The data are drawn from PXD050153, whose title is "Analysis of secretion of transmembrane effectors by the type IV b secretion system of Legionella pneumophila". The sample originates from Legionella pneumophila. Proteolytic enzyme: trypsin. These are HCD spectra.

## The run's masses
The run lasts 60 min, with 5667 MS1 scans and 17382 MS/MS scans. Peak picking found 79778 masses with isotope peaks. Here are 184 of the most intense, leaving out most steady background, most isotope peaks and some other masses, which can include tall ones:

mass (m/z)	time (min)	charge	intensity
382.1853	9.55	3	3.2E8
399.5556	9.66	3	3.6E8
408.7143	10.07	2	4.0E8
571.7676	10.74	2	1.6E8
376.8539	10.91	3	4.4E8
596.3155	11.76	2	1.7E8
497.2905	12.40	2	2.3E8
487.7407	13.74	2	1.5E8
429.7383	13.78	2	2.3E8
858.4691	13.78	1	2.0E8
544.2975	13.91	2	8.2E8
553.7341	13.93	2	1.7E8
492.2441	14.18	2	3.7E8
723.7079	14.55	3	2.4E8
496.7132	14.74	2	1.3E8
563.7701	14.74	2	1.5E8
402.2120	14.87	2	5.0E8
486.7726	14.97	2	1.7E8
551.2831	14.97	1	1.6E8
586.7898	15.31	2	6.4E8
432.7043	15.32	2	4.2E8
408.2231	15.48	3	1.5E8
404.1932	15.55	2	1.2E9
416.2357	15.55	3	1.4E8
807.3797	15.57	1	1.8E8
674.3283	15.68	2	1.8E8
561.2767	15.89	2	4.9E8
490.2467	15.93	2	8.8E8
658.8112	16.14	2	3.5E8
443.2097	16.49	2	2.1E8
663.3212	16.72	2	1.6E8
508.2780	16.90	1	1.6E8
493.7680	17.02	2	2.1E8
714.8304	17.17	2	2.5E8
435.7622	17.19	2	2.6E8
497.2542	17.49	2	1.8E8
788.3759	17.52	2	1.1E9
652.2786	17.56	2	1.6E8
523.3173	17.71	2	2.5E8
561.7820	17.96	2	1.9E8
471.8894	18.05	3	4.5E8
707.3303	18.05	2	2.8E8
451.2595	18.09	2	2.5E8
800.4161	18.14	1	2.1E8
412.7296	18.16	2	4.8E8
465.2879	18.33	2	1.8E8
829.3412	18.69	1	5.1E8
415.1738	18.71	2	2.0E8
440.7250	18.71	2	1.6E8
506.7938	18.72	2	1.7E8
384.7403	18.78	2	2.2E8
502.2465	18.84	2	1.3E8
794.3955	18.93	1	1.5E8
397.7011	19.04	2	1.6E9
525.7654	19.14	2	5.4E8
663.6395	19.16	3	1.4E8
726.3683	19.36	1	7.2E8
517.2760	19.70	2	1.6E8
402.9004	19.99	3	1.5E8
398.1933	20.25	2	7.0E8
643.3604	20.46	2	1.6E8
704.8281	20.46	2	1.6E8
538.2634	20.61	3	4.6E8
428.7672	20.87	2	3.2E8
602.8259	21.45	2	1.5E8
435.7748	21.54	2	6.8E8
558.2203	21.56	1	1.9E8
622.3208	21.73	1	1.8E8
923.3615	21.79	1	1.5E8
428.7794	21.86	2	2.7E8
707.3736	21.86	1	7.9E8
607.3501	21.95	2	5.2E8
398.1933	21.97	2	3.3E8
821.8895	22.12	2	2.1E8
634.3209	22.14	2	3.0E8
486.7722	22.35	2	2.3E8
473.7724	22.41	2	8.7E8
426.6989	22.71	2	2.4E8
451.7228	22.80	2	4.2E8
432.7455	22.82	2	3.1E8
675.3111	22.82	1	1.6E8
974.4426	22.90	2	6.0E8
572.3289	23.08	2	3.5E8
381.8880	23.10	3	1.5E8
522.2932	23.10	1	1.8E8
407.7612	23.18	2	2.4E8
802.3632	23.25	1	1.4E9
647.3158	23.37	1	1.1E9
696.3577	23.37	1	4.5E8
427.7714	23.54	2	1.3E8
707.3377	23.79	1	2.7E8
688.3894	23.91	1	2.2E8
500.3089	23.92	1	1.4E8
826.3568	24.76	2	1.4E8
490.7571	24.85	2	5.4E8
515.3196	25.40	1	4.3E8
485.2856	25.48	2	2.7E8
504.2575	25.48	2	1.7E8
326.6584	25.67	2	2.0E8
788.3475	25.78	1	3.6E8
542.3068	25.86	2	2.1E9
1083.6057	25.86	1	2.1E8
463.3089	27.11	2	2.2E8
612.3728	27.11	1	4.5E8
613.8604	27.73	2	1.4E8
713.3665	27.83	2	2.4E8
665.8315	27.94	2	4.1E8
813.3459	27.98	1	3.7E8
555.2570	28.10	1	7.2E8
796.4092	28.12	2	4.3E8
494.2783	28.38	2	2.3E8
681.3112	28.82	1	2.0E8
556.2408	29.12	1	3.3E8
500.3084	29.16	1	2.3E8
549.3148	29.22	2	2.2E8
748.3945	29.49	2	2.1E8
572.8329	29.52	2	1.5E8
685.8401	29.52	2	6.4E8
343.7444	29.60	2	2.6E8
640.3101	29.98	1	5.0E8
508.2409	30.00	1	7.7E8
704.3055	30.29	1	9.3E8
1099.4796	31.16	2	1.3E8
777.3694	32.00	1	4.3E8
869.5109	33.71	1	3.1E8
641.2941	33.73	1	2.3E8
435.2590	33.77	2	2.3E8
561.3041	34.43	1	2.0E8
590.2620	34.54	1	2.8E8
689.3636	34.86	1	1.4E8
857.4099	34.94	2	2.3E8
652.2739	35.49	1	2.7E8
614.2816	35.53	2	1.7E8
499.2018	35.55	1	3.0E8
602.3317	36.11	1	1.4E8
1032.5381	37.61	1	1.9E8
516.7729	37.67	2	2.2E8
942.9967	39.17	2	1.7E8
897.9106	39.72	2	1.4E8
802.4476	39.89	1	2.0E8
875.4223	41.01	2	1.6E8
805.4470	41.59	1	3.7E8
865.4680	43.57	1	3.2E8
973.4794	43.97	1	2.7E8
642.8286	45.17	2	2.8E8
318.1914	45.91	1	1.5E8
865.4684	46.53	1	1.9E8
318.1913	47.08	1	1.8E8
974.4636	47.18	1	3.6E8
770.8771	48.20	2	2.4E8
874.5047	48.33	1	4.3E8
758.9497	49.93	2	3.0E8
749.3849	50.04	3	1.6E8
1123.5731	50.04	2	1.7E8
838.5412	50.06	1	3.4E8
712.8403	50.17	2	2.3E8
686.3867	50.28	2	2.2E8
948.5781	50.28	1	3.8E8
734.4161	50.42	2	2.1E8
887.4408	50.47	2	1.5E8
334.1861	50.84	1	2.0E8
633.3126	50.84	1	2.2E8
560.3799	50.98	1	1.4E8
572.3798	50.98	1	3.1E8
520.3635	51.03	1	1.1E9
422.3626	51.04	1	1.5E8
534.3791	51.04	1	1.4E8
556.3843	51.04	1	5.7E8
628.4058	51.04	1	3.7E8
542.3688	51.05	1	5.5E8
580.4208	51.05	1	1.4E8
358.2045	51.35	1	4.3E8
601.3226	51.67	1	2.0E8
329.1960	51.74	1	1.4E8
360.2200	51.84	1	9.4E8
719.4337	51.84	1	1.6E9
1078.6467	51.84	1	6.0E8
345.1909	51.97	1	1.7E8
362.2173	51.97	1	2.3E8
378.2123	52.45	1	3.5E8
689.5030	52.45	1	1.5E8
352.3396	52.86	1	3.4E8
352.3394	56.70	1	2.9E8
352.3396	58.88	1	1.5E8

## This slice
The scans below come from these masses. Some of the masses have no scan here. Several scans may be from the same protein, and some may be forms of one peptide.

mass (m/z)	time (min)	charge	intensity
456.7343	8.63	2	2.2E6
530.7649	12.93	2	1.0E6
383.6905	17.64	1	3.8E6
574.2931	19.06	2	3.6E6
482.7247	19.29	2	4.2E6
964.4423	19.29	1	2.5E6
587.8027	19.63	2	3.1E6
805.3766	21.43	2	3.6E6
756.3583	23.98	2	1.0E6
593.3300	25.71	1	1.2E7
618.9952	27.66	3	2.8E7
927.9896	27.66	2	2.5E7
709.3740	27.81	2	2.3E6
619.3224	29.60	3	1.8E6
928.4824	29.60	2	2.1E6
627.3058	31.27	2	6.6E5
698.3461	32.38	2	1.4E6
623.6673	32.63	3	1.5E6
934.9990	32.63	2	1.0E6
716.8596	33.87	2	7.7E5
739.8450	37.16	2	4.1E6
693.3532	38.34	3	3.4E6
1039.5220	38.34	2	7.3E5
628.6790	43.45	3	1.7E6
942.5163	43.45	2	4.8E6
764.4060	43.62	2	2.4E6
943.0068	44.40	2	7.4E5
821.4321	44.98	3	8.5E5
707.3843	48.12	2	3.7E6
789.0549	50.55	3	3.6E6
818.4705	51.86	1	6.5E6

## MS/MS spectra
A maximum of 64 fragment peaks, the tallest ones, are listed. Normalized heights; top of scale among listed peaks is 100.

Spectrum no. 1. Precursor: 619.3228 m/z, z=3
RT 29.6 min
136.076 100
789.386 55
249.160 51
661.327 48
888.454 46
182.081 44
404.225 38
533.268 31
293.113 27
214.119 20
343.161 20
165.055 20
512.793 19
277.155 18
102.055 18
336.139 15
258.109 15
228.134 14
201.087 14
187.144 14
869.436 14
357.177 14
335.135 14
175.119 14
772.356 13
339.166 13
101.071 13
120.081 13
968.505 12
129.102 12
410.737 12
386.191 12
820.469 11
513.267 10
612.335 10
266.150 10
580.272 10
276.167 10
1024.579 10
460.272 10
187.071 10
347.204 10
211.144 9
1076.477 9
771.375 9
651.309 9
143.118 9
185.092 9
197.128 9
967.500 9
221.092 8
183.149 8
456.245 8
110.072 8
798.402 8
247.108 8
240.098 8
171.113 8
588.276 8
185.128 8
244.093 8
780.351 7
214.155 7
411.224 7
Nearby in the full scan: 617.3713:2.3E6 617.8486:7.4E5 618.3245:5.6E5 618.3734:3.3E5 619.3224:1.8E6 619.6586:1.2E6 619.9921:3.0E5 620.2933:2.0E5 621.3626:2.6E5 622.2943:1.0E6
Top hit: VNELGVGEAVVQQQ(deam)GATR, probability 98%
Identified fragments: [(175.119, "y1"), (276.167, "y2"), (347.204, "y3"), (404.225, "y4"), (533.268, "y5"), (661.327, "y6"), (789.386, "y7"), (888.454, "y8"), (214.119, "b2"), (343.161, "b3"), (456.245, "b4"), (513.267, "b5"), (612.335, "b6"), (798.402, "b8"), (869.436, "b9"), (968.505, "b10"), (771.375, "y7-H2O"), (772.356, "y7-NH3"), (386.191, "y7-H2O²⁺"), (240.098, "internal GEA-H2O"), (258.109, "internal GEA"), (339.166, "internal NEL-H2O"), (357.177, "internal NEL"), (101.071, "immonium Q"), (102.055, "immonium E")]

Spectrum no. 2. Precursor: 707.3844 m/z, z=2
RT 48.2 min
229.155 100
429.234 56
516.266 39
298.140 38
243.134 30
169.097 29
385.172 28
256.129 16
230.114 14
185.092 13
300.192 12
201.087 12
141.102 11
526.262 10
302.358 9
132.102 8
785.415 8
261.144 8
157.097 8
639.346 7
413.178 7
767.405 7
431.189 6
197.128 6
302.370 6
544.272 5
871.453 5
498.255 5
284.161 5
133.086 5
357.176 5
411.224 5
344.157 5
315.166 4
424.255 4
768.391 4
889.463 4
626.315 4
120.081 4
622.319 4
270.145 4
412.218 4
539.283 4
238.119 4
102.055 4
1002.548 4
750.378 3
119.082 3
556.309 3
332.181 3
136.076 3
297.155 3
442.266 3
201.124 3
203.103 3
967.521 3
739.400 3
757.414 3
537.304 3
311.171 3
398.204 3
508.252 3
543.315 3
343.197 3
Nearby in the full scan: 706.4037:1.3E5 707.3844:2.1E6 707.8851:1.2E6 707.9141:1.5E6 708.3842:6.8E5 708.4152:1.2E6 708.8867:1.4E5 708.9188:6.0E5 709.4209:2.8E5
Top hit: TQNSILGAISPAEL, probability 99%
Identified fragments: [(132.102, "y1"), (261.144, "y2"), (332.181, "y3"), (429.234, "y4"), (516.266, "y5"), (757.414, "y8"), (230.114, "b2"), (344.157, "b3"), (431.189, "b4"), (544.272, "b5"), (785.415, "b8"), (243.134, "y2-H2O"), (411.224, "y4-H2O"), (498.255, "y5-H2O"), (739.400, "y8-H2O"), (413.178, "b4-H2O"), (526.262, "b5-H2O"), (639.346, "b6-H2O"), (767.405, "b8-H2O"), (768.391, "b8-NH3"), (967.521, "b10-H2O"), (238.119, "internal SPA-H2O"), (256.129, "internal SPA"), (297.155, "internal NSI-H2O"), (298.140, "internal PAE"), (315.166, "internal NSI"), (385.172, "internal SPAE"), (102.055, "immonium E")]

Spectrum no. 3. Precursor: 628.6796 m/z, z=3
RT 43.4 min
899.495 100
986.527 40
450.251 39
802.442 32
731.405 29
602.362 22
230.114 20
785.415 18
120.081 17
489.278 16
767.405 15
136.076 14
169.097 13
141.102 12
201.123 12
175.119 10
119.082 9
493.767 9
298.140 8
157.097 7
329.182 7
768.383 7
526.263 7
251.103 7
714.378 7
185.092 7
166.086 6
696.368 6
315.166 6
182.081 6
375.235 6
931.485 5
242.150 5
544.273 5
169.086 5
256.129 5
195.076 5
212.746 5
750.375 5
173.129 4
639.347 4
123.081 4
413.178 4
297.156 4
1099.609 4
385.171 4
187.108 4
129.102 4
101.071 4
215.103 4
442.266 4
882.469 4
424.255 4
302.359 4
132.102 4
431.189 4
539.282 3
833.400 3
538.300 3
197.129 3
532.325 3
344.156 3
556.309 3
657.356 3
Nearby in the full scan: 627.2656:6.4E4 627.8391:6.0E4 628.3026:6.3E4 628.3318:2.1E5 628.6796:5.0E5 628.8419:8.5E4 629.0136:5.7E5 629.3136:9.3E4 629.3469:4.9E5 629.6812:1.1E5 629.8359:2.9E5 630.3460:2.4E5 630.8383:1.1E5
Compared with scan 2, this peptide measures about 470.26 Da heavier. Recurring here: scan 2's b2, b3, b4, b5 and b8. Shifted by that mass: that scan's y1 to 602.362 (y5 here), y2 to 731.405 (y6 here), y3 to 802.442 (y7 here), y4 to 899.495 (y8 here), y5 to 986.527 (y9 here).
Top hit: TQNSILGAISPAELNSIR, probability 99%
Identified fragments: [(175.119, "y1"), (375.235, "y3"), (489.278, "y4"), (602.362, "y5"), (731.405, "y6"), (802.442, "y7"), (899.495, "y8"), (450.251, "y8²⁺"), (986.527, "y9"), (493.767, "y9²⁺"), (1099.609, "y10"), (230.114, "b2"), (344.156, "b3"), (431.189, "b4"), (544.273, "b5"), (657.356, "b6"), (714.378, "b7"), (785.415, "b8"), (882.469, "y8-NH3"), (413.178, "b4-H2O"), (526.263, "b5-H2O"), (639.347, "b6-H2O"), (696.368, "b7-H2O"), (767.405, "b8-H2O"), (768.383, "b8-NH3"), (141.102, "internal PA-CO"), (157.097, "internal SP-CO"), (169.097, "internal PA"), (173.129, "internal SI-CO"), (185.092, "internal SP"), (201.123, "internal SI"), (242.150, "internal LGA"), (256.129, "internal SPA"), (297.156, "internal NSI-H2O"), (298.140, "internal PAE"), (315.166, "internal NSI"), (329.182, "internal GAIS"), (385.171, "internal SPAE"), (101.071, "immonium Q")]

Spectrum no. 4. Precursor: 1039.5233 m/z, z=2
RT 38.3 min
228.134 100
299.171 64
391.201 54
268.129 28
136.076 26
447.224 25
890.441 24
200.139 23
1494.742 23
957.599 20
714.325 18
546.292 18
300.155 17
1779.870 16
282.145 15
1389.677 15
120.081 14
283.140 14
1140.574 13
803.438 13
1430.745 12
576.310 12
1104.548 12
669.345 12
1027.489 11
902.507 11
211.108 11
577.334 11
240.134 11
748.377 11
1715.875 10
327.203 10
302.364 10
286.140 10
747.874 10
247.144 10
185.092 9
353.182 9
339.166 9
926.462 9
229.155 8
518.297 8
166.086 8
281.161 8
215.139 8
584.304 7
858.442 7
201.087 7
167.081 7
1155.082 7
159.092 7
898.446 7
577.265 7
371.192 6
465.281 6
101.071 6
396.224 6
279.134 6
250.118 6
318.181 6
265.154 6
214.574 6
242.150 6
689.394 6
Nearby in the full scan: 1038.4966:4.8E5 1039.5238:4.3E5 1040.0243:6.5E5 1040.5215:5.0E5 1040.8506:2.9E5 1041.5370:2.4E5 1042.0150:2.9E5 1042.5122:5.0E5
Top hit: NLAPSTPAWLEAIHADPM(ox)K, probability 99%
Identified fragments: [(391.201, "y3"), (577.265, "y5"), (714.325, "y6"), (898.446, "y8"), (1027.489, "y9"), (1140.574, "y10"), (1494.742, "y13"), (747.874, "y13²⁺"), (1779.870, "y16"), (890.441, "y16²⁺"), (228.134, "b2"), (299.171, "b3"), (396.224, "b4"), (584.304, "b6"), (327.203, "y3-CH4SO"), (1430.745, "y13-CH4SO"), (1715.875, "y16-CH4SO"), (858.442, "y16-CH4SO²⁺"), (211.108, "b2-NH3"), (281.161, "b3-H2O"), (282.145, "b3-NH3"), (200.139, "a2"), (167.081, "internal PS-H2O"), (185.092, "internal PS"), (201.087, "internal EA"), (268.129, "internal PST-H2O"), (286.140, "internal PST"), (159.092, "immonium W"), (748.377, "y13²⁺ iso1")]

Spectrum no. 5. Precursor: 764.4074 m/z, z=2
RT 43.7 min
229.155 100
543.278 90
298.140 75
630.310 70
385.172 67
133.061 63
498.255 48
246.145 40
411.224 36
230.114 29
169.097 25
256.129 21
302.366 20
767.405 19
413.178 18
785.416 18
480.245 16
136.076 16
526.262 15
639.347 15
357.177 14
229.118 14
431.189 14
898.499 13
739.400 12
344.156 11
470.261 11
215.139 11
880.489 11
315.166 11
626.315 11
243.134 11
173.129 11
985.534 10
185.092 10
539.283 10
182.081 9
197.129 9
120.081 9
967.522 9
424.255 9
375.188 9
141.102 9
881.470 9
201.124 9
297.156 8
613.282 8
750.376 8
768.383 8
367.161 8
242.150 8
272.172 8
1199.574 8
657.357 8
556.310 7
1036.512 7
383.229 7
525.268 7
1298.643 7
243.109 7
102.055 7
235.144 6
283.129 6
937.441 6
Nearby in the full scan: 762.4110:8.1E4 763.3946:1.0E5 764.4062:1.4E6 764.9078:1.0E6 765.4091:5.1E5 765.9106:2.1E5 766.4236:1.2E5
Relative to scan 2, this peptide measures about 114.05 Da heavier. Shared peaks include scan 2's b2, b3, b4 and b8. Shifted by that mass: scan 2's y1 to 246.145 (y2 here), y2 to 375.188 (y3 here), y4 to 543.278 (y5 here), y5 to 630.310 (y6 here).
Top hit: TQNSILGAISPAELN, probability 99%
Identified fragments: [(133.061, "y1"), (246.145, "y2"), (375.188, "y3"), (543.278, "y5"), (630.310, "y6"), (230.114, "b2"), (344.156, "b3"), (431.189, "b4"), (657.357, "b6"), (785.416, "b8"), (898.499, "b9"), (985.534, "b10"), (229.118, "y2-NH3"), (357.177, "y3-H2O"), (525.268, "y5-H2O"), (613.282, "y6-NH3"), (413.178, "b4-H2O"), (526.262, "b5-H2O"), (639.347, "b6-H2O"), (767.405, "b8-H2O"), (768.383, "b8-NH3"), (880.489, "b9-H2O"), (881.470, "b9-NH3"), (967.522, "b10-H2O"), (141.102, "internal PA-CO"), (169.097, "internal PA"), (173.129, "internal SI-CO"), (185.092, "internal SP"), (201.124, "internal SI"), (215.139, "internal EL-CO"), (242.150, "internal LGA"), (243.109, "internal QN"), (243.134, "internal EL"), (256.129, "internal SPA"), (297.156, "internal NSI-H2O"), (298.140, "internal PAE"), (315.166, "internal NSI"), (385.172, "internal SPAE"), (411.224, "internal PAEL"), (102.055, "immonium E")]

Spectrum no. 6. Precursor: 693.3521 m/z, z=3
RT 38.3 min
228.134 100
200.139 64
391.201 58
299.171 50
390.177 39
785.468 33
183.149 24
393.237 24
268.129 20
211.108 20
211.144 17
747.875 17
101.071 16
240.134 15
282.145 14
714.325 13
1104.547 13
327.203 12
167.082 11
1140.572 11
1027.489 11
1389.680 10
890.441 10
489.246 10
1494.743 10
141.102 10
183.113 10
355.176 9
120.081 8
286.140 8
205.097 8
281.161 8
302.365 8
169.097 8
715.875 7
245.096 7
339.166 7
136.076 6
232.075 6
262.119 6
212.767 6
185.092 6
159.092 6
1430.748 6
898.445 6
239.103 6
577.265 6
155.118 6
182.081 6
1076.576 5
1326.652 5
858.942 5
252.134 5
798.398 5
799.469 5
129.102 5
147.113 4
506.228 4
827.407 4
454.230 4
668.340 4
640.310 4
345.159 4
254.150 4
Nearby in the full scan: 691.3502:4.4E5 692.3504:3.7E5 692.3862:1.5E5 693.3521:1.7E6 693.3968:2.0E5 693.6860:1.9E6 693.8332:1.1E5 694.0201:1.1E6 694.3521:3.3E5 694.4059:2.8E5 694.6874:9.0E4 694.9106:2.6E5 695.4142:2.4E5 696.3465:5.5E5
The same neutral mass as scan 4, at another charge and at about the same time. Shared peaks include scan 4's y5, y6, y8, y9, y10, y13, y13²⁺ and y16²⁺.
Top hit: NLAPSTPAWLEAIHADPM(ox)K, probability 99%
Identified fragments: [(147.113, "y1"), (391.201, "y3"), (506.228, "y4"), (577.265, "y5"), (714.325, "y6"), (827.407, "y7"), (898.445, "y8"), (1027.489, "y9"), (1140.572, "y10"), (1326.652, "y11"), (1494.743, "y13"), (747.875, "y13²⁺"), (798.398, "y14²⁺"), (890.441, "y16²⁺"), (228.134, "b2"), (299.171, "b3"), (129.102, "y1-H2O"), (327.203, "y3-CH4SO"), (1076.576, "y10-CH4SO"), (1430.748, "y13-CH4SO"), (715.875, "y13-CH4SO²⁺"), (211.108, "b2-NH3"), (281.161, "b3-H2O"), (282.145, "b3-NH3"), (200.139, "a2"), (141.102, "internal AP-CO"), (167.082, "internal PS-H2O"), (169.097, "internal AP"), (185.092, "internal PS"), (245.096, "internal PM(ox)"), (268.129, "internal PST-H2O"), (286.140, "internal PST"), (355.176, "internal PAW"), (454.230, "internal PSTPA"), (640.310, "internal PSTPAW"), (668.340, "internal PAWLEA"), (159.092, "immonium W")]

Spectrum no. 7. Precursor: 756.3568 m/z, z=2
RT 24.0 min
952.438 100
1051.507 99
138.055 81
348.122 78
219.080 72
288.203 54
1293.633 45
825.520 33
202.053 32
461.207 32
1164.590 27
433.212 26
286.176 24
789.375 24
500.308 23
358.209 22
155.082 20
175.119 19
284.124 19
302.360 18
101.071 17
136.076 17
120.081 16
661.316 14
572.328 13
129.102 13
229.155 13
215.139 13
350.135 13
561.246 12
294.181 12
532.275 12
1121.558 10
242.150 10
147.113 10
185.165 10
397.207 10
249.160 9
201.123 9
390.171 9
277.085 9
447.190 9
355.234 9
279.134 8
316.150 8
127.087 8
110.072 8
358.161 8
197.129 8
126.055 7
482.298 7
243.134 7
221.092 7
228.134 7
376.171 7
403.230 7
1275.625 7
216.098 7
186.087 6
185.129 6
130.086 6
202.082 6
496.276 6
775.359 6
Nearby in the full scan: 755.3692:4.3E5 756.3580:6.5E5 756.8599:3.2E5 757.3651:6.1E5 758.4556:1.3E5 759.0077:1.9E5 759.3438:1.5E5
Top hit: AM(ox)EIVYQEEDLR, probability 99%
Identified fragments: [(175.119, "y1"), (288.203, "y2"), (403.230, "y3"), (532.275, "y4"), (661.316, "y5"), (789.375, "y6"), (952.438, "y7"), (1051.507, "y8"), (1164.590, "y9"), (1293.633, "y10"), (219.080, "b2"), (348.122, "b3"), (461.207, "b4"), (1275.625, "y10-H2O"), (155.082, "b2-CH4SO"), (284.124, "b3-CH4SO"), (397.207, "b4-CH4SO"), (496.276, "b5-CH4SO"), (433.212, "a4"), (215.139, "internal EI-CO"), (243.134, "internal EI"), (277.085, "internal M(ox)E"), (358.161, "internal EDL"), (390.171, "internal M(ox)EI"), (101.071, "immonium Q"), (136.076, "immonium Y")]

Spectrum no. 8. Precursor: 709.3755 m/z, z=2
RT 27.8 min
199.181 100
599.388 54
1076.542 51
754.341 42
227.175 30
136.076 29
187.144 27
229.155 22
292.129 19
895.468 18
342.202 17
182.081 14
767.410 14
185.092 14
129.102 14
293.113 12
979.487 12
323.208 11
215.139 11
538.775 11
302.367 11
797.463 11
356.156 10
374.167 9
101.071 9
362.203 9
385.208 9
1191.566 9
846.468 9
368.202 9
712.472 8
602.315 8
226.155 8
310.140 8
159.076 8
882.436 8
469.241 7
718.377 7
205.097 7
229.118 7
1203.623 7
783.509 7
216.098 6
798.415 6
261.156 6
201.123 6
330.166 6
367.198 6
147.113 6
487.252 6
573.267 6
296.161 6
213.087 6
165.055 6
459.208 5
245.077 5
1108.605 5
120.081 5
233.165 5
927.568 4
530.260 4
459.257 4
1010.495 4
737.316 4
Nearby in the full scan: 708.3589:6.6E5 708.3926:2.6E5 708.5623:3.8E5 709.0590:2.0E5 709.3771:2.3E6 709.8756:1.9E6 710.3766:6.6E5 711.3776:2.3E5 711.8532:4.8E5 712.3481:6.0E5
Top hit: TLDELKNEITGGK, probability 80% / anything else, probability 20%
Identified fragments: [(147.113, "y1"), (261.156, "y3"), (362.203, "y4"), (718.377, "y7"), (846.468, "y8"), (1203.623, "y11"), (602.315, "y11²⁺"), (215.139, "b2"), (330.166, "b3"), (459.208, "b4"), (129.102, "y1-H2O"), (187.144, "a2")]

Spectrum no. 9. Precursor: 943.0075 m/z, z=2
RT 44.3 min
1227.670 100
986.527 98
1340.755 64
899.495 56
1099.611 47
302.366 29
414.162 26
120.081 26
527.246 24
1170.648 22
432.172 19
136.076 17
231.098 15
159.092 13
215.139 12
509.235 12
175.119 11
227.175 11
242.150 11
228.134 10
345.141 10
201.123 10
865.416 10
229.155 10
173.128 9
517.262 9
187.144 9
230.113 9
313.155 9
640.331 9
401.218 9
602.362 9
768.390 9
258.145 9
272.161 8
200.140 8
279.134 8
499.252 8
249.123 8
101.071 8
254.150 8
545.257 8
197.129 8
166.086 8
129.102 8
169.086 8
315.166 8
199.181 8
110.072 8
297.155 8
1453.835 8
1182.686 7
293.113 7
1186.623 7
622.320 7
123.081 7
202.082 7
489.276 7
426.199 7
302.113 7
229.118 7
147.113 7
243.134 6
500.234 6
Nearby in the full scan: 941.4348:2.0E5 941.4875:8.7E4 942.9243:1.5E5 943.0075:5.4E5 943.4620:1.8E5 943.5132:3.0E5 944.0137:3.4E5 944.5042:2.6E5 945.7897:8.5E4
Against scan 3, this peptide measures about 0.98 Da heavier. Shared peaks include that scan's y1, y4, y5 and y10. Shifted by that mass: scan 3's b2 to 231.098, b3 to 345.141, b4 to 432.172, b5 to 545.257.
Top hit: TQ(deam)NSILGAISPAELNSIR, probability 95%
Identified fragments: [(175.119, "y1"), (489.276, "y4"), (602.362, "y5"), (1099.611, "y10"), (1170.648, "y11"), (1227.670, "y12"), (1340.755, "y13"), (1453.835, "y14"), (231.098, "b2"), (345.141, "b3"), (432.172, "b4"), (545.257, "b5"), (414.162, "b4-H2O"), (527.246, "b5-H2O"), (640.331, "b6-H2O"), (768.390, "b8-H2O"), (517.262, "a5"), (173.128, "internal SI-CO"), (199.181, "internal IL-CO"), (200.140, "internal LN-CO"), (201.123, "internal SI"), (202.082, "internal NS"), (215.139, "internal EL-CO"), (227.175, "internal IL"), (228.134, "internal LN"), (242.150, "internal LGA"), (243.134, "internal EL"), (254.150, "internal AIS-H2O"), (272.161, "internal AIS"), (297.155, "internal NSI-H2O"), (315.166, "internal NSI")]

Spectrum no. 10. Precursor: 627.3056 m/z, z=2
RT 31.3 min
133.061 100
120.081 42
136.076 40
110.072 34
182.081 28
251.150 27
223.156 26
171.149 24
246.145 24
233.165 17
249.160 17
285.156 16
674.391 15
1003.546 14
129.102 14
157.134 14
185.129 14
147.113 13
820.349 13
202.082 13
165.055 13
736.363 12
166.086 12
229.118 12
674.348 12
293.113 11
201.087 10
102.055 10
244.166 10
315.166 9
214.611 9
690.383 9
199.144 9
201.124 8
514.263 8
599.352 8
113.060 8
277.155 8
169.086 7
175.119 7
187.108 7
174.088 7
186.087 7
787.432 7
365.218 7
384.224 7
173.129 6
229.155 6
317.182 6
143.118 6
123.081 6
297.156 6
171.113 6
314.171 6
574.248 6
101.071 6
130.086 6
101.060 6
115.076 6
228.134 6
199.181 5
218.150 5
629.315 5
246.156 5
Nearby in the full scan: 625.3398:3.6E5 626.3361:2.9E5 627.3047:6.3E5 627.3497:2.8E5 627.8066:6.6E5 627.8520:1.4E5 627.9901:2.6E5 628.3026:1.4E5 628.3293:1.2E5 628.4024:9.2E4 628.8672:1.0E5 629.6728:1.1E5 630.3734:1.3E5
Top hit: NSLGSDYTVALN, probability 99%
Identified fragments: [(133.061, "y1"), (246.145, "y2"), (317.182, "y3"), (202.082, "b2"), (315.166, "b3"), (574.248, "b6"), (228.134, "y2-H2O"), (229.118, "y2-NH3"), (297.156, "b3-H2O"), (820.349, "b8-H2O"), (174.088, "a2"), (136.076, "immonium Y")]

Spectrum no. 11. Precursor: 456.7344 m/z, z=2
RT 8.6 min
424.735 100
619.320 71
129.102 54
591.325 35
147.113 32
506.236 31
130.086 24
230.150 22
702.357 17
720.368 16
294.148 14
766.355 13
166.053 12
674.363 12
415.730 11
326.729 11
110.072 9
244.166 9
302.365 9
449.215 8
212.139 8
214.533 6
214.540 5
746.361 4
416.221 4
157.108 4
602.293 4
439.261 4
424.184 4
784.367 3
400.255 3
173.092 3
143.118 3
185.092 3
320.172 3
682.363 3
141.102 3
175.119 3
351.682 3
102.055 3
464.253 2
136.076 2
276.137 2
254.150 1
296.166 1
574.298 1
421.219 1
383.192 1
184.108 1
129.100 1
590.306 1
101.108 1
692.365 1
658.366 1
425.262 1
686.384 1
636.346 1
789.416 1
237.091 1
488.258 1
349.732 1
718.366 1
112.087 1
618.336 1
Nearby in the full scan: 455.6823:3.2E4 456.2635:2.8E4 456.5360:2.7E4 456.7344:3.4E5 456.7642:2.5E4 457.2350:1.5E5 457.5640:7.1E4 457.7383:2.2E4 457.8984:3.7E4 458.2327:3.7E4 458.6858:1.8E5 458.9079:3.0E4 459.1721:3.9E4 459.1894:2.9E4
Top hit: RYEGIM(ox)K, probability 99%
Identified fragments: [(147.113, "y1"), (294.148, "y2"), (464.253, "y4"), (320.172, "b2"), (449.215, "b3"), (506.236, "b4"), (619.320, "b5"), (766.355, "b6"), (129.102, "y1-H2O"), (130.086, "y1-NH3"), (230.150, "y2-CH4SO"), (276.137, "y2-H2O"), (400.255, "y4-CH4SO"), (692.365, "y6-CH4SO"), (602.293, "b5-NH3"), (702.357, "b6-CH4SO"), (421.219, "a3"), (591.325, "a5"), (424.735, "parent-CH4SO²⁺"), (101.108, "immonium K"), (102.055, "immonium E"), (112.087, "immonium R-NH3"), (136.076, "immonium Y")]

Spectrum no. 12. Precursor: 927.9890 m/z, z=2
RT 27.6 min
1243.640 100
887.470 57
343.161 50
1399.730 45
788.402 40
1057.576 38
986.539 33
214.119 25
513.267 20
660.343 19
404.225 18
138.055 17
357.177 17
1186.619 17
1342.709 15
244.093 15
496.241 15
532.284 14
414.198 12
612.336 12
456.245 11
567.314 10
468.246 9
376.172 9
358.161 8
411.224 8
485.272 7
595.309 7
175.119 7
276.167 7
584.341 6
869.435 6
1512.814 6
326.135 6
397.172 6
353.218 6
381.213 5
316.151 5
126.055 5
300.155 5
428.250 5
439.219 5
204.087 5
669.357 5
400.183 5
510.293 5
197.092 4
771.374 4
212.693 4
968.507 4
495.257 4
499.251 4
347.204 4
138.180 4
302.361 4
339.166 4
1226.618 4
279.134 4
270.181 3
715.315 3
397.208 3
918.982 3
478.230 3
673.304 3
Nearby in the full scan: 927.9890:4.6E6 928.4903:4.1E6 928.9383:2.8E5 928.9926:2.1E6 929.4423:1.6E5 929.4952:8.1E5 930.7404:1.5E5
Relative to scan 1, this peptide measures about 0.98 Da lighter. The peaks in common include that scan's b5, b6, b9, b10, y1, y2, y3 and y4. Shifted by that mass: scan 1's y5 to 532.284, y6 to 660.343, y7 to 788.402, y8 to 887.470.
Top hit: VNELGVGEAVVQQQGATR, probability 99%
Identified fragments: [(175.119, "y1"), (276.167, "y2"), (347.204, "y3"), (404.225, "y4"), (532.284, "y5"), (660.343, "y6"), (788.402, "y7"), (887.470, "y8"), (986.539, "y9"), (1057.576, "y10"), (1186.619, "y11"), (1243.640, "y12"), (1342.709, "y13"), (1399.730, "y14"), (1512.814, "y15"), (214.119, "b2"), (343.161, "b3"), (456.245, "b4"), (513.267, "b5"), (612.336, "b6"), (669.357, "b7"), (869.435, "b9"), (968.507, "b10"), (771.374, "y7-NH3"), (1226.618, "y12-NH3"), (197.092, "b2-NH3"), (326.135, "b3-NH3"), (439.219, "b4-NH3"), (495.257, "b5-H2O"), (496.241, "b5-NH3"), (595.309, "b6-NH3"), (428.250, "a4"), (485.272, "a5"), (584.341, "a6"), (918.982, "parent-H2O²⁺"), (244.093, "internal NE"), (270.181, "internal LGV"), (300.155, "internal ELG"), (339.166, "internal NEL-H2O"), (357.177, "internal NEL"), (414.198, "internal NELG")]

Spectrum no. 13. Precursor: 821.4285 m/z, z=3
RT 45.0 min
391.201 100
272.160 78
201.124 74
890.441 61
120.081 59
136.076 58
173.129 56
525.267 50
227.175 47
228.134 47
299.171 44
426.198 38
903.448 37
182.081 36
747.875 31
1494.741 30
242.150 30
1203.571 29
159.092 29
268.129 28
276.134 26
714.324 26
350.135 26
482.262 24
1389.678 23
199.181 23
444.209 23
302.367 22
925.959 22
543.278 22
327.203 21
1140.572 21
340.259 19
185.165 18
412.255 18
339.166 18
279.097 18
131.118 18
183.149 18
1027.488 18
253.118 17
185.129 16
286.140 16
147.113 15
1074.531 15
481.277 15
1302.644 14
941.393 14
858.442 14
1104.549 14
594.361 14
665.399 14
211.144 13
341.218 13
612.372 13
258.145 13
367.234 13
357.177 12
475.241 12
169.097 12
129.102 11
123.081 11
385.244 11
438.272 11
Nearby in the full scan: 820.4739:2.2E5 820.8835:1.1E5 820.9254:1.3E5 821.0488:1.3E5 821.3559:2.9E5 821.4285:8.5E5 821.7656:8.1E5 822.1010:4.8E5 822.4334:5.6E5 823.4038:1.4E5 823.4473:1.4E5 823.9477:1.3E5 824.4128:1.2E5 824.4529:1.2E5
Relative to scan 6, this peptide measures about 384.23 Da heavier. The peaks in common include scan 6's y1, y3, y6, y9, y10, y13, y13²⁺ and y16²⁺. Moved by the same mass: scan 6's b2 to 612.372 (b6 here).
Top hit: TVALNLAPSTPAWLEAIHADPM(ox)K, probability 99%
Identified fragments: [(147.113, "y1"), (391.201, "y3"), (714.324, "y6"), (1027.488, "y9"), (1140.572, "y10"), (1494.741, "y13"), (747.875, "y13²⁺"), (890.441, "y16²⁺"), (925.959, "y17²⁺"), (201.124, "b2"), (272.160, "b3"), (385.244, "b4"), (612.372, "b6"), (129.102, "y1-H2O"), (327.203, "y3-CH4SO"), (858.442, "y16-CH4SO²⁺"), (367.234, "b4-H2O"), (481.277, "b5-H2O"), (482.262, "b5-NH3"), (594.361, "b6-H2O"), (665.399, "b7-H2O"), (173.129, "a2"), (268.129, "internal PST-H2O"), (286.140, "internal PST"), (299.171, "internal ALN"), (341.218, "internal LNL"), (357.177, "internal APST"), (412.255, "internal ALNL"), (159.092, "immonium W")]

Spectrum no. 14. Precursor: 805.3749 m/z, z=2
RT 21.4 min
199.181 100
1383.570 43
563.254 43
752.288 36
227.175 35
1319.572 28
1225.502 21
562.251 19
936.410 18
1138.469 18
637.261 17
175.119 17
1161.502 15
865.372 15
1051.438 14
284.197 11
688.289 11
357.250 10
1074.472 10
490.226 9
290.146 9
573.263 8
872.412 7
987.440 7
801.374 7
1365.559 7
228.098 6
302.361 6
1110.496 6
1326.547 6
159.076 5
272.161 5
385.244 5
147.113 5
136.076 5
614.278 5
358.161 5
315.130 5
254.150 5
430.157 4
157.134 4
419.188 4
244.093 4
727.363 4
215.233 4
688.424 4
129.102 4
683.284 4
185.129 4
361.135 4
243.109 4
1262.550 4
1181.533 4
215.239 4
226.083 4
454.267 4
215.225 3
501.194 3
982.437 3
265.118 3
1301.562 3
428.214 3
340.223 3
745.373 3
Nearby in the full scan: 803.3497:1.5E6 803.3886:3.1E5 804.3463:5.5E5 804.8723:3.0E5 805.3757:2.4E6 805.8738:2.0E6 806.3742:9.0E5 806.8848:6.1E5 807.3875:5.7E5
Top hit: IIGTSSDAIDM(ox)AEDR, probability 99%
Identified fragments: [(175.119, "y1"), (290.146, "y2"), (419.188, "y3"), (490.226, "y4"), (637.261, "y5"), (752.288, "y6"), (865.372, "y7"), (936.410, "y8"), (1051.438, "y9"), (1138.469, "y10"), (1225.502, "y11"), (1326.547, "y12"), (1383.570, "y13"), (227.175, "b2"), (284.197, "b3"), (385.244, "b4"), (745.373, "b8"), (573.263, "y5-CH4SO"), (688.289, "y6-CH4SO"), (801.374, "y7-CH4SO"), (872.412, "y8-CH4SO"), (987.440, "y9-CH4SO"), (1074.472, "y10-CH4SO"), (1161.502, "y11-CH4SO"), (1262.550, "y12-CH4SO"), (1319.572, "y13-CH4SO"), (1365.559, "y13-H2O"), (683.284, "y13-H2O²⁺"), (454.267, "b5-H2O"), (727.363, "b8-H2O"), (199.181, "a2"), (357.250, "a4"), (157.134, "internal AI-CO"), (159.076, "internal GT"), (185.129, "internal AI"), (254.150, "internal IGT-H2O"), (272.161, "internal IGT"), (361.135, "internal SSDA")]

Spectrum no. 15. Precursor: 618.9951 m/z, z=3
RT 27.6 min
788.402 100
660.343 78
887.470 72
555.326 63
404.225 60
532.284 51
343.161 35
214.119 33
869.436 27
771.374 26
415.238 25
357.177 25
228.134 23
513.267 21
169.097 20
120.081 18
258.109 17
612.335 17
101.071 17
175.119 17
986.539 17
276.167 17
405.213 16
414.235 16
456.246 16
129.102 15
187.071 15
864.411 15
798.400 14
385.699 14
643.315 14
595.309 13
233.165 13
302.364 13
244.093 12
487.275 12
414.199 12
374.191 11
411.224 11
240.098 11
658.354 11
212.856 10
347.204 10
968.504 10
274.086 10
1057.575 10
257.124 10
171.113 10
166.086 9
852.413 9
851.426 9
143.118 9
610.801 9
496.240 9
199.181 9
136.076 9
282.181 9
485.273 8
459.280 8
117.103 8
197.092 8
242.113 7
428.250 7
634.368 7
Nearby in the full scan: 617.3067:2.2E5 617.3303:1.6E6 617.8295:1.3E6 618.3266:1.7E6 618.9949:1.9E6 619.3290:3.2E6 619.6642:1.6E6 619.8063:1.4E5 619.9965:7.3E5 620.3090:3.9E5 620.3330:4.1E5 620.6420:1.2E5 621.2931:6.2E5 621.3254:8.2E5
Same neutral mass as scan 12, in a different charge state and at about the same time. Recurring here: that scan's y3, y4, y5, y6, y7, y8, y9 and y10.
Top hit: VNELGVGEAVVQQQGATR, probability 99%
Identified fragments: [(175.119, "y1"), (276.167, "y2"), (347.204, "y3"), (404.225, "y4"), (532.284, "y5"), (660.343, "y6"), (788.402, "y7"), (887.470, "y8"), (986.539, "y9"), (1057.575, "y10"), (214.119, "b2"), (343.161, "b3"), (456.246, "b4"), (513.267, "b5"), (612.335, "b6"), (798.400, "b8"), (869.436, "b9"), (968.504, "b10"), (643.315, "y6-NH3"), (771.374, "y7-NH3"), (385.699, "y7-H2O²⁺"), (197.092, "b2-NH3"), (496.240, "b5-NH3"), (595.309, "b6-NH3"), (851.426, "b9-H2O"), (852.413, "b9-NH3"), (428.250, "a4"), (485.273, "a5"), (143.118, "internal LG-CO"), (171.113, "internal LG"), (187.071, "internal GE"), (228.134, "internal VQ"), (240.098, "internal GEA-H2O"), (244.093, "internal NE"), (257.124, "internal QQ"), (258.109, "internal GEA"), (357.177, "internal NEL"), (414.199, "internal NELG"), (101.071, "immonium Q")]

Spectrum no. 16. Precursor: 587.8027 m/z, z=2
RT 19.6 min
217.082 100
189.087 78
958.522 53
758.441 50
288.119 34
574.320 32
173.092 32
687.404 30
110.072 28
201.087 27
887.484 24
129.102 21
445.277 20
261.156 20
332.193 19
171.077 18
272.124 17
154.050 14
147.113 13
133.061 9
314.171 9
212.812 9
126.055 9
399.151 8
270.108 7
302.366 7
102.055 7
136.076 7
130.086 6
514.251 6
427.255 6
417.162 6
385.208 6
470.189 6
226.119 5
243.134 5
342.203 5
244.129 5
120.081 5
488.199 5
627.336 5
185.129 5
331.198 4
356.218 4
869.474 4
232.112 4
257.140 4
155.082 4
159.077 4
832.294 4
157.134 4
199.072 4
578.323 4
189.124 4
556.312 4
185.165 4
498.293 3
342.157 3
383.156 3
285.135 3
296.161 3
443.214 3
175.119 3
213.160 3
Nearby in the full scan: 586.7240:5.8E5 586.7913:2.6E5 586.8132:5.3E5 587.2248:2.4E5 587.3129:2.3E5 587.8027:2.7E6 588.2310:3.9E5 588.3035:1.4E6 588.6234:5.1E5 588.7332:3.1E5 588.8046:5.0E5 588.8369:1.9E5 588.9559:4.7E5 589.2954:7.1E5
Top hit: SEAEAIELANK, probability 99%
Identified fragments: [(147.113, "y1"), (261.156, "y2"), (332.193, "y3"), (445.277, "y4"), (574.320, "y5"), (687.404, "y6"), (758.441, "y7"), (887.484, "y8"), (958.522, "y9"), (217.082, "b2"), (288.119, "b3"), (417.162, "b4"), (488.199, "b5"), (129.102, "y1-H2O"), (130.086, "y1-NH3"), (244.129, "y2-NH3"), (556.312, "y5-H2O"), (869.474, "y8-H2O"), (199.072, "b2-H2O"), (270.108, "b3-H2O"), (399.151, "b4-H2O"), (470.189, "b5-H2O"), (189.087, "a2"), (157.134, "internal AI-CO"), (173.092, "internal EA-CO"), (185.129, "internal AI"), (201.087, "internal EA"), (243.134, "internal IE"), (272.124, "internal AEA"), (296.161, "internal EAI-H2O"), (314.171, "internal EAI"), (356.218, "internal IEL"), (385.208, "internal AEAI"), (427.255, "internal AIEL"), (443.214, "internal EAIE"), (102.055, "immonium E")]

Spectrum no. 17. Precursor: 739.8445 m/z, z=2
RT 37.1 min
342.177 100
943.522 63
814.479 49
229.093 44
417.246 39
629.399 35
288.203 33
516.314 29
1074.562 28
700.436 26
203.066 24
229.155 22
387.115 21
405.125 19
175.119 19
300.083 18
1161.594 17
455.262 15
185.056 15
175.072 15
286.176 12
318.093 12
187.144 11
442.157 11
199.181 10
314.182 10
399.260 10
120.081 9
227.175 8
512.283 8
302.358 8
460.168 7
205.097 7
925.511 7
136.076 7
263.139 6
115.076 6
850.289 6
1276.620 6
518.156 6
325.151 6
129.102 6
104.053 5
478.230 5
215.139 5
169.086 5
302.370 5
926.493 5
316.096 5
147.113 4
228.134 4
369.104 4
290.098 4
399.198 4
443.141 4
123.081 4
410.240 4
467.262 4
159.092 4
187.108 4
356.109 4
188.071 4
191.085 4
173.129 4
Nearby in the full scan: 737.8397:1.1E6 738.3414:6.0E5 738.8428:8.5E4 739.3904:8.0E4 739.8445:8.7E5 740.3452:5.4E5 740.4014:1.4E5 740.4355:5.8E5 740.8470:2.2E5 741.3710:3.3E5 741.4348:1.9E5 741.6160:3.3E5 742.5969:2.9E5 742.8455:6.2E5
Top hit: DSDSMENALVELR, probability 99%
Identified fragments: [(175.119, "y1"), (288.203, "y2"), (417.246, "y3"), (516.314, "y4"), (629.399, "y5"), (700.436, "y6"), (814.479, "y7"), (943.522, "y8"), (1074.562, "y9"), (1161.594, "y10"), (1276.620, "y11"), (203.066, "b2"), (318.093, "b3"), (405.125, "b4"), (850.289, "b8"), (925.511, "y8-H2O"), (926.493, "y8-NH3"), (185.056, "b2-H2O"), (300.083, "b3-H2O"), (387.115, "b4-H2O"), (518.156, "b5-H2O"), (175.072, "a2"), (290.098, "a3"), (104.053, "immonium M")]

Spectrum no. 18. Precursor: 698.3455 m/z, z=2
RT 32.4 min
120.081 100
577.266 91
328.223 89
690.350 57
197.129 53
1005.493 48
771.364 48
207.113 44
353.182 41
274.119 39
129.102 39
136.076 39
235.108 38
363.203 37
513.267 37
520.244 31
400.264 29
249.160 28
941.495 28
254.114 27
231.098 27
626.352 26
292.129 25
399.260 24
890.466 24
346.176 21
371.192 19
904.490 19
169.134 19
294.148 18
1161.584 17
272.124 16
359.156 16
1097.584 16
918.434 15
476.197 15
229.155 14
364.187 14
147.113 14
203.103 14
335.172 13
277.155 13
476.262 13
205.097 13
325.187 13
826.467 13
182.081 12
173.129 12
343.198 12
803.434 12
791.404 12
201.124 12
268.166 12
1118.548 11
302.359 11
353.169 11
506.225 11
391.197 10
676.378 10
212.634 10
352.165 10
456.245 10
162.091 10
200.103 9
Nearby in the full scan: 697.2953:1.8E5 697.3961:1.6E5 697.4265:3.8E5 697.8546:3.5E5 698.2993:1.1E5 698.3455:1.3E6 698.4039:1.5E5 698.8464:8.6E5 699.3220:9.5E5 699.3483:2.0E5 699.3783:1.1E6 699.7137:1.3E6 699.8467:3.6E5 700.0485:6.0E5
Top hit: FSGVDSILGPEM(ox)K, probability 99%
Identified fragments: [(147.113, "y1"), (294.148, "y2"), (520.244, "y4"), (577.266, "y5"), (690.350, "y6"), (803.434, "y7"), (890.466, "y8"), (1005.493, "y9"), (1161.584, "y11"), (235.108, "b2"), (292.129, "b3"), (391.197, "b4"), (506.225, "b5"), (129.102, "y1-H2O"), (456.245, "y4-CH4SO"), (513.267, "y5-CH4SO"), (626.352, "y6-CH4SO"), (826.467, "y8-CH4SO"), (941.495, "y9-CH4SO"), (1097.584, "y11-CH4SO"), (274.119, "b3-H2O"), (207.113, "a2"), (363.203, "a4"), (268.166, "internal LGP"), (272.124, "internal GVD"), (359.156, "internal SGVD"), (120.081, "immonium F")]

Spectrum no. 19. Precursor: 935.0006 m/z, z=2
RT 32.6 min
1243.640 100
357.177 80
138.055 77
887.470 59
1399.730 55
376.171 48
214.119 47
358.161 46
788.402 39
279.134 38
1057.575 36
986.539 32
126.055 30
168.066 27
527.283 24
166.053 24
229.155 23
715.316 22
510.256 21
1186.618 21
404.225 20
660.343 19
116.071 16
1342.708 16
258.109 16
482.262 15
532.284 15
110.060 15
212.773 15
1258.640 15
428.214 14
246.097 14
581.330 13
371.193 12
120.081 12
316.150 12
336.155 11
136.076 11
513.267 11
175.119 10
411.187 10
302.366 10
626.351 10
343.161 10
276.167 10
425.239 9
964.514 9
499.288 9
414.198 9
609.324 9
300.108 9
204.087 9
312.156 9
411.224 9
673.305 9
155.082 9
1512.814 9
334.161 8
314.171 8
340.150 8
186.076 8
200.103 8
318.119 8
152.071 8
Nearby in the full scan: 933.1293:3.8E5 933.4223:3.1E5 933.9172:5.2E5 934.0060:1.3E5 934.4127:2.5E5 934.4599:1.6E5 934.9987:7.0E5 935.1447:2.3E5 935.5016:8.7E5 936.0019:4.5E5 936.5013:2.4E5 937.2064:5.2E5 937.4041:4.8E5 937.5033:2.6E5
Compared with scan 15, the neutral mass is about 14.02 Da heavier. Shared peaks include that scan's y2, y4, y5, y6, y7, y8, y9 and y10. Moved by the same mass: that scan's b3 to 357.177, b5 to 527.283, b6 to 626.351.
Top hit: VNE(me)LGVGEAVVQQQGATR, probability 90%
Identified fragments: [(175.119, "y1"), (276.167, "y2"), (404.225, "y4"), (532.284, "y5"), (660.343, "y6"), (788.402, "y7"), (887.470, "y8"), (986.539, "y9"), (1057.575, "y10"), (1186.618, "y11"), (1243.640, "y12"), (1342.708, "y13"), (1399.730, "y14"), (1512.814, "y15"), (214.119, "b2"), (357.177, "b3"), (527.283, "b5"), (626.351, "b6"), (340.150, "b3-NH3"), (510.256, "b5-NH3"), (609.324, "b6-NH3"), (964.514, "b10-H2O"), (499.288, "a5"), (258.109, "internal NE(me)"), (314.171, "internal E(me)LG"), (343.161, "internal GVGE"), (371.193, "internal NE(me)L"), (428.214, "internal NE(me)LG")]

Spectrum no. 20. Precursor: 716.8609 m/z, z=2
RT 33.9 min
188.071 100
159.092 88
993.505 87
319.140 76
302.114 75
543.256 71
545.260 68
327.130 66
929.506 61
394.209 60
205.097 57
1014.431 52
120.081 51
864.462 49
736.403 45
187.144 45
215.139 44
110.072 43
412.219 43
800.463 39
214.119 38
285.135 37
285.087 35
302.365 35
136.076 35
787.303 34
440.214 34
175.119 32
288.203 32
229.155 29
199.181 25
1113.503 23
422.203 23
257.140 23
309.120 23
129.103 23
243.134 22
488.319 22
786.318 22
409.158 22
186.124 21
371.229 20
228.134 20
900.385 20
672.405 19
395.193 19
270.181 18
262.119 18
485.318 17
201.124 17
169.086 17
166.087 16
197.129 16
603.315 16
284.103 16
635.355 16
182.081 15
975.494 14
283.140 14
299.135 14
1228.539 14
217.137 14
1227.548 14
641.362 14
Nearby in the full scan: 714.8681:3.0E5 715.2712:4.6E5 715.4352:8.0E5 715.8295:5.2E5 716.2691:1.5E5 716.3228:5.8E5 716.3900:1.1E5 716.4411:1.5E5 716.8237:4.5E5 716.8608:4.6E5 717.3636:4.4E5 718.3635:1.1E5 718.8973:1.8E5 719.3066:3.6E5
Top hit: (pyro)-QNTIEQTM(ox)SILR, probability 99%
Identified fragments: [(175.119, "y1"), (288.203, "y2"), (488.319, "y4"), (635.355, "y5"), (736.403, "y6"), (864.462, "y7"), (993.505, "y8"), (327.130, "b3"), (440.214, "b4"), (672.405, "y6-CH4SO"), (800.463, "y7-CH4SO"), (929.506, "y8-CH4SO"), (975.494, "y8-H2O"), (309.120, "b3-H2O"), (422.203, "b4-H2O"), (299.135, "a3"), (412.219, "a4")]

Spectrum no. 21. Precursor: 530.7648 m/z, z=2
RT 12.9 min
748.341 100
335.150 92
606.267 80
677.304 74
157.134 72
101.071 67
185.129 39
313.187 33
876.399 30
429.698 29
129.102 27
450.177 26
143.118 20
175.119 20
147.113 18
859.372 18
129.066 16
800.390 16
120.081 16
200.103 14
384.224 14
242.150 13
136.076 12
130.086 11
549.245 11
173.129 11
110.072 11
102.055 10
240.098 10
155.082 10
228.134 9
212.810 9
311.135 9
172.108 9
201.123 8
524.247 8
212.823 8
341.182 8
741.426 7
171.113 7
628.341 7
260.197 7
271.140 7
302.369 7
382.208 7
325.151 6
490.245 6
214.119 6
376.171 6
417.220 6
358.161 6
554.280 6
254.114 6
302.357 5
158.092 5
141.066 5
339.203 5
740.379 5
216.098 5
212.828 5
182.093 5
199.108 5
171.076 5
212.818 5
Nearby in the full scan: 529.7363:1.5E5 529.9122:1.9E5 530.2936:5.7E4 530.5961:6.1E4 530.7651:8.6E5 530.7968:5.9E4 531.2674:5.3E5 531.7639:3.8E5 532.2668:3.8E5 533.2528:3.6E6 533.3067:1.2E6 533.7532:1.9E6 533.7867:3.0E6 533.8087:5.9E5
Top hit: ALQAAGVDC(cam)R, probability 99%
Identified fragments: [(175.119, "y1"), (335.150, "y2"), (450.177, "y3"), (549.245, "y4"), (606.267, "y5"), (677.304, "y6"), (748.341, "y7"), (876.399, "y8"), (185.129, "b2"), (313.187, "b3"), (384.224, "b4"), (158.092, "y1-NH3"), (859.372, "y8-NH3"), (429.698, "y8-H2O²⁺"), (157.134, "a2"), (129.066, "internal AG"), (172.108, "internal QA-CO"), (200.103, "internal QA"), (228.134, "internal AGV"), (242.150, "internal LQ"), (271.140, "internal QAA"), (101.071, "immonium Q")]

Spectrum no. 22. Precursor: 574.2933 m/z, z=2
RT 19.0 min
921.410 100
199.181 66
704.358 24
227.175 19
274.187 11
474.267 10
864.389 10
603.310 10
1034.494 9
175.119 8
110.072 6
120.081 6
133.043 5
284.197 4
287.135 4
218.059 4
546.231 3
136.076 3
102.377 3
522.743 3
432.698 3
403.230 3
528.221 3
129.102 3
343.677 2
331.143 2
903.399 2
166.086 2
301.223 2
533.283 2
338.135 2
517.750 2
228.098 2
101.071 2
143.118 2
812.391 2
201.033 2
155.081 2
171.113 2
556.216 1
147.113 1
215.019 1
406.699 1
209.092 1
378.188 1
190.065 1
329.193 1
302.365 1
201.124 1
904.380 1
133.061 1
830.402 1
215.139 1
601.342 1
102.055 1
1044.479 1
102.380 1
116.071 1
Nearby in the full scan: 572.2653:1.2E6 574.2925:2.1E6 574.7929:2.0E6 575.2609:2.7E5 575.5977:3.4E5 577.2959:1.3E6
Top hit: LLGC(cam)TEAEVR, probability 99%
Identified fragments: [(175.119, "y1"), (274.187, "y2"), (403.230, "y3"), (474.267, "y4"), (603.310, "y5"), (704.358, "y6"), (864.389, "y7"), (432.698, "y7²⁺"), (921.410, "y8"), (1034.494, "y9"), (517.750, "y9²⁺"), (227.175, "b2"), (284.197, "b3"), (343.677, "y6-H2O²⁺"), (903.399, "y8-H2O"), (904.380, "y8-NH3"), (199.181, "a2"), (143.118, "internal LG-CO"), (171.113, "internal LG"), (190.065, "internal GC(cam)-CO"), (218.059, "internal GC(cam)"), (331.143, "internal LGC(cam)"), (102.055, "immonium E"), (133.043, "immonium C(cam)")]

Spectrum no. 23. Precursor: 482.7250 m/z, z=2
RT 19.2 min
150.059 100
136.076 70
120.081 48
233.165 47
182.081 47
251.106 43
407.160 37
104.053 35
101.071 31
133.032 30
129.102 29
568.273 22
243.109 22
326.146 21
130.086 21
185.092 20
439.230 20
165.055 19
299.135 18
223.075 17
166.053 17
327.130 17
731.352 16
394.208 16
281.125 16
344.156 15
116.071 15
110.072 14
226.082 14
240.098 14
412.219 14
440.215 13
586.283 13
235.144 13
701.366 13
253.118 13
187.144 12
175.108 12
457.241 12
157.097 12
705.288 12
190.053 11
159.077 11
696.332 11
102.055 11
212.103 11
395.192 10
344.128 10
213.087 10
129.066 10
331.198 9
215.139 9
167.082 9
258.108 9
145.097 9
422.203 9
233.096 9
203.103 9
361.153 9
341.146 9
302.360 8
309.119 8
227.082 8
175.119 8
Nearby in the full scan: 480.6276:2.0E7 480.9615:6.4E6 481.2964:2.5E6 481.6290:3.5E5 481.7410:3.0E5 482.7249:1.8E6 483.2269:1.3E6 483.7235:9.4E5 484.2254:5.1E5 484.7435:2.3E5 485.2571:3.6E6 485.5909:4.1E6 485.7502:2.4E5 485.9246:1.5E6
Top hit: QNTIEQTM, probability 99%
Identified fragments: [(150.059, "y1"), (251.106, "y2"), (243.109, "b2"), (344.156, "b3"), (457.241, "b4"), (586.283, "b5"), (233.096, "y2-H2O"), (361.153, "y3-H2O"), (226.082, "b2-NH3"), (326.146, "b3-H2O"), (327.130, "b3-NH3"), (439.230, "b4-H2O"), (440.215, "b4-NH3"), (568.273, "b5-H2O"), (696.332, "b6-H2O"), (101.071, "a1"), (102.055, "immonium E"), (104.053, "immonium M")]

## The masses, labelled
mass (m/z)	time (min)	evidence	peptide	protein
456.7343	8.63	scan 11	RYEGIM(ox)K	secD
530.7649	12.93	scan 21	ALQAAGVDC(cam)R	carB
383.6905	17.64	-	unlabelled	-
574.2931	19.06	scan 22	LLGC(cam)TEAEVR	carB
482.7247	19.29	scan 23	QNTIEQTM	secD
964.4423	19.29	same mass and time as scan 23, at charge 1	QNTIEQTM	secD
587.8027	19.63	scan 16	SEAEAIELANK	carB
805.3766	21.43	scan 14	IIGTSSDAIDM(ox)AEDR	carB
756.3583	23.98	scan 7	AM(ox)EIVYQEEDLR	carB
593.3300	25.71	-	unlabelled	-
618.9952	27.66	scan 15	VNELGVGEAVVQQQGATR	secD
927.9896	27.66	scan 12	VNELGVGEAVVQQQGATR	secD
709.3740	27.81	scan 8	TLDELKNEITGGK (uncertain)	carB, if the peptide is right
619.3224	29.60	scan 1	VNELGVGEAVVQQQ(deam)GATR	secD
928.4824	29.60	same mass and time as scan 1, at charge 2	VNELGVGEAVVQQQ(deam)GATR	secD
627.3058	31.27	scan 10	NSLGSDYTVALN	secD
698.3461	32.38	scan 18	FSGVDSILGPEM(ox)K	carB
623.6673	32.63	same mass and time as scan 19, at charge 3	VNE(me)LGVGEAVVQQQGATR	secD
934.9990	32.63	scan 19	VNE(me)LGVGEAVVQQQGATR	secD
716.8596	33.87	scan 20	(pyro)-QNTIEQTM(ox)SILR	secD
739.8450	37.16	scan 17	DSDSMENALVELR	secD
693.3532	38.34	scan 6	NLAPSTPAWLEAIHADPM(ox)K	secD
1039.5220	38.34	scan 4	NLAPSTPAWLEAIHADPM(ox)K	secD
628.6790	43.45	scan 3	TQNSILGAISPAELNSIR	secD
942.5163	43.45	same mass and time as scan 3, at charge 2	TQNSILGAISPAELNSIR	secD
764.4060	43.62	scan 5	TQNSILGAISPAELN	secD
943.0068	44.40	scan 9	TQ(deam)NSILGAISPAELNSIR	secD
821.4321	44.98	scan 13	TVALNLAPSTPAWLEAIHADPM(ox)K	secD
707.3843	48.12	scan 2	TQNSILGAISPAEL	secD
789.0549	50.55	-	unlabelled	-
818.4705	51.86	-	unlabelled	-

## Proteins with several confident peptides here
- Scans 1, 2, 3, 4, 5, 6, 9, 10, 11, 12, 13, 15, 17, 19, 20 and 23: 11 peptides of Protein translocase subunit SecD (secD, A0A128WSD9). These scans cover residues 92-121, 145-151, 181-193, 206-235 and 238-255 of its 618 residues.
- Scans 7, 14, 16, 18, 21 and 22: 6 peptides of Carbamoyl phosphate synthase large chain (carB, Q5ZS94). These scans cover residues 502-511, 658-672, 694-704, 721-732, 898-910 and 978-987 of its 1067 residues. Scan 8 may belong here too.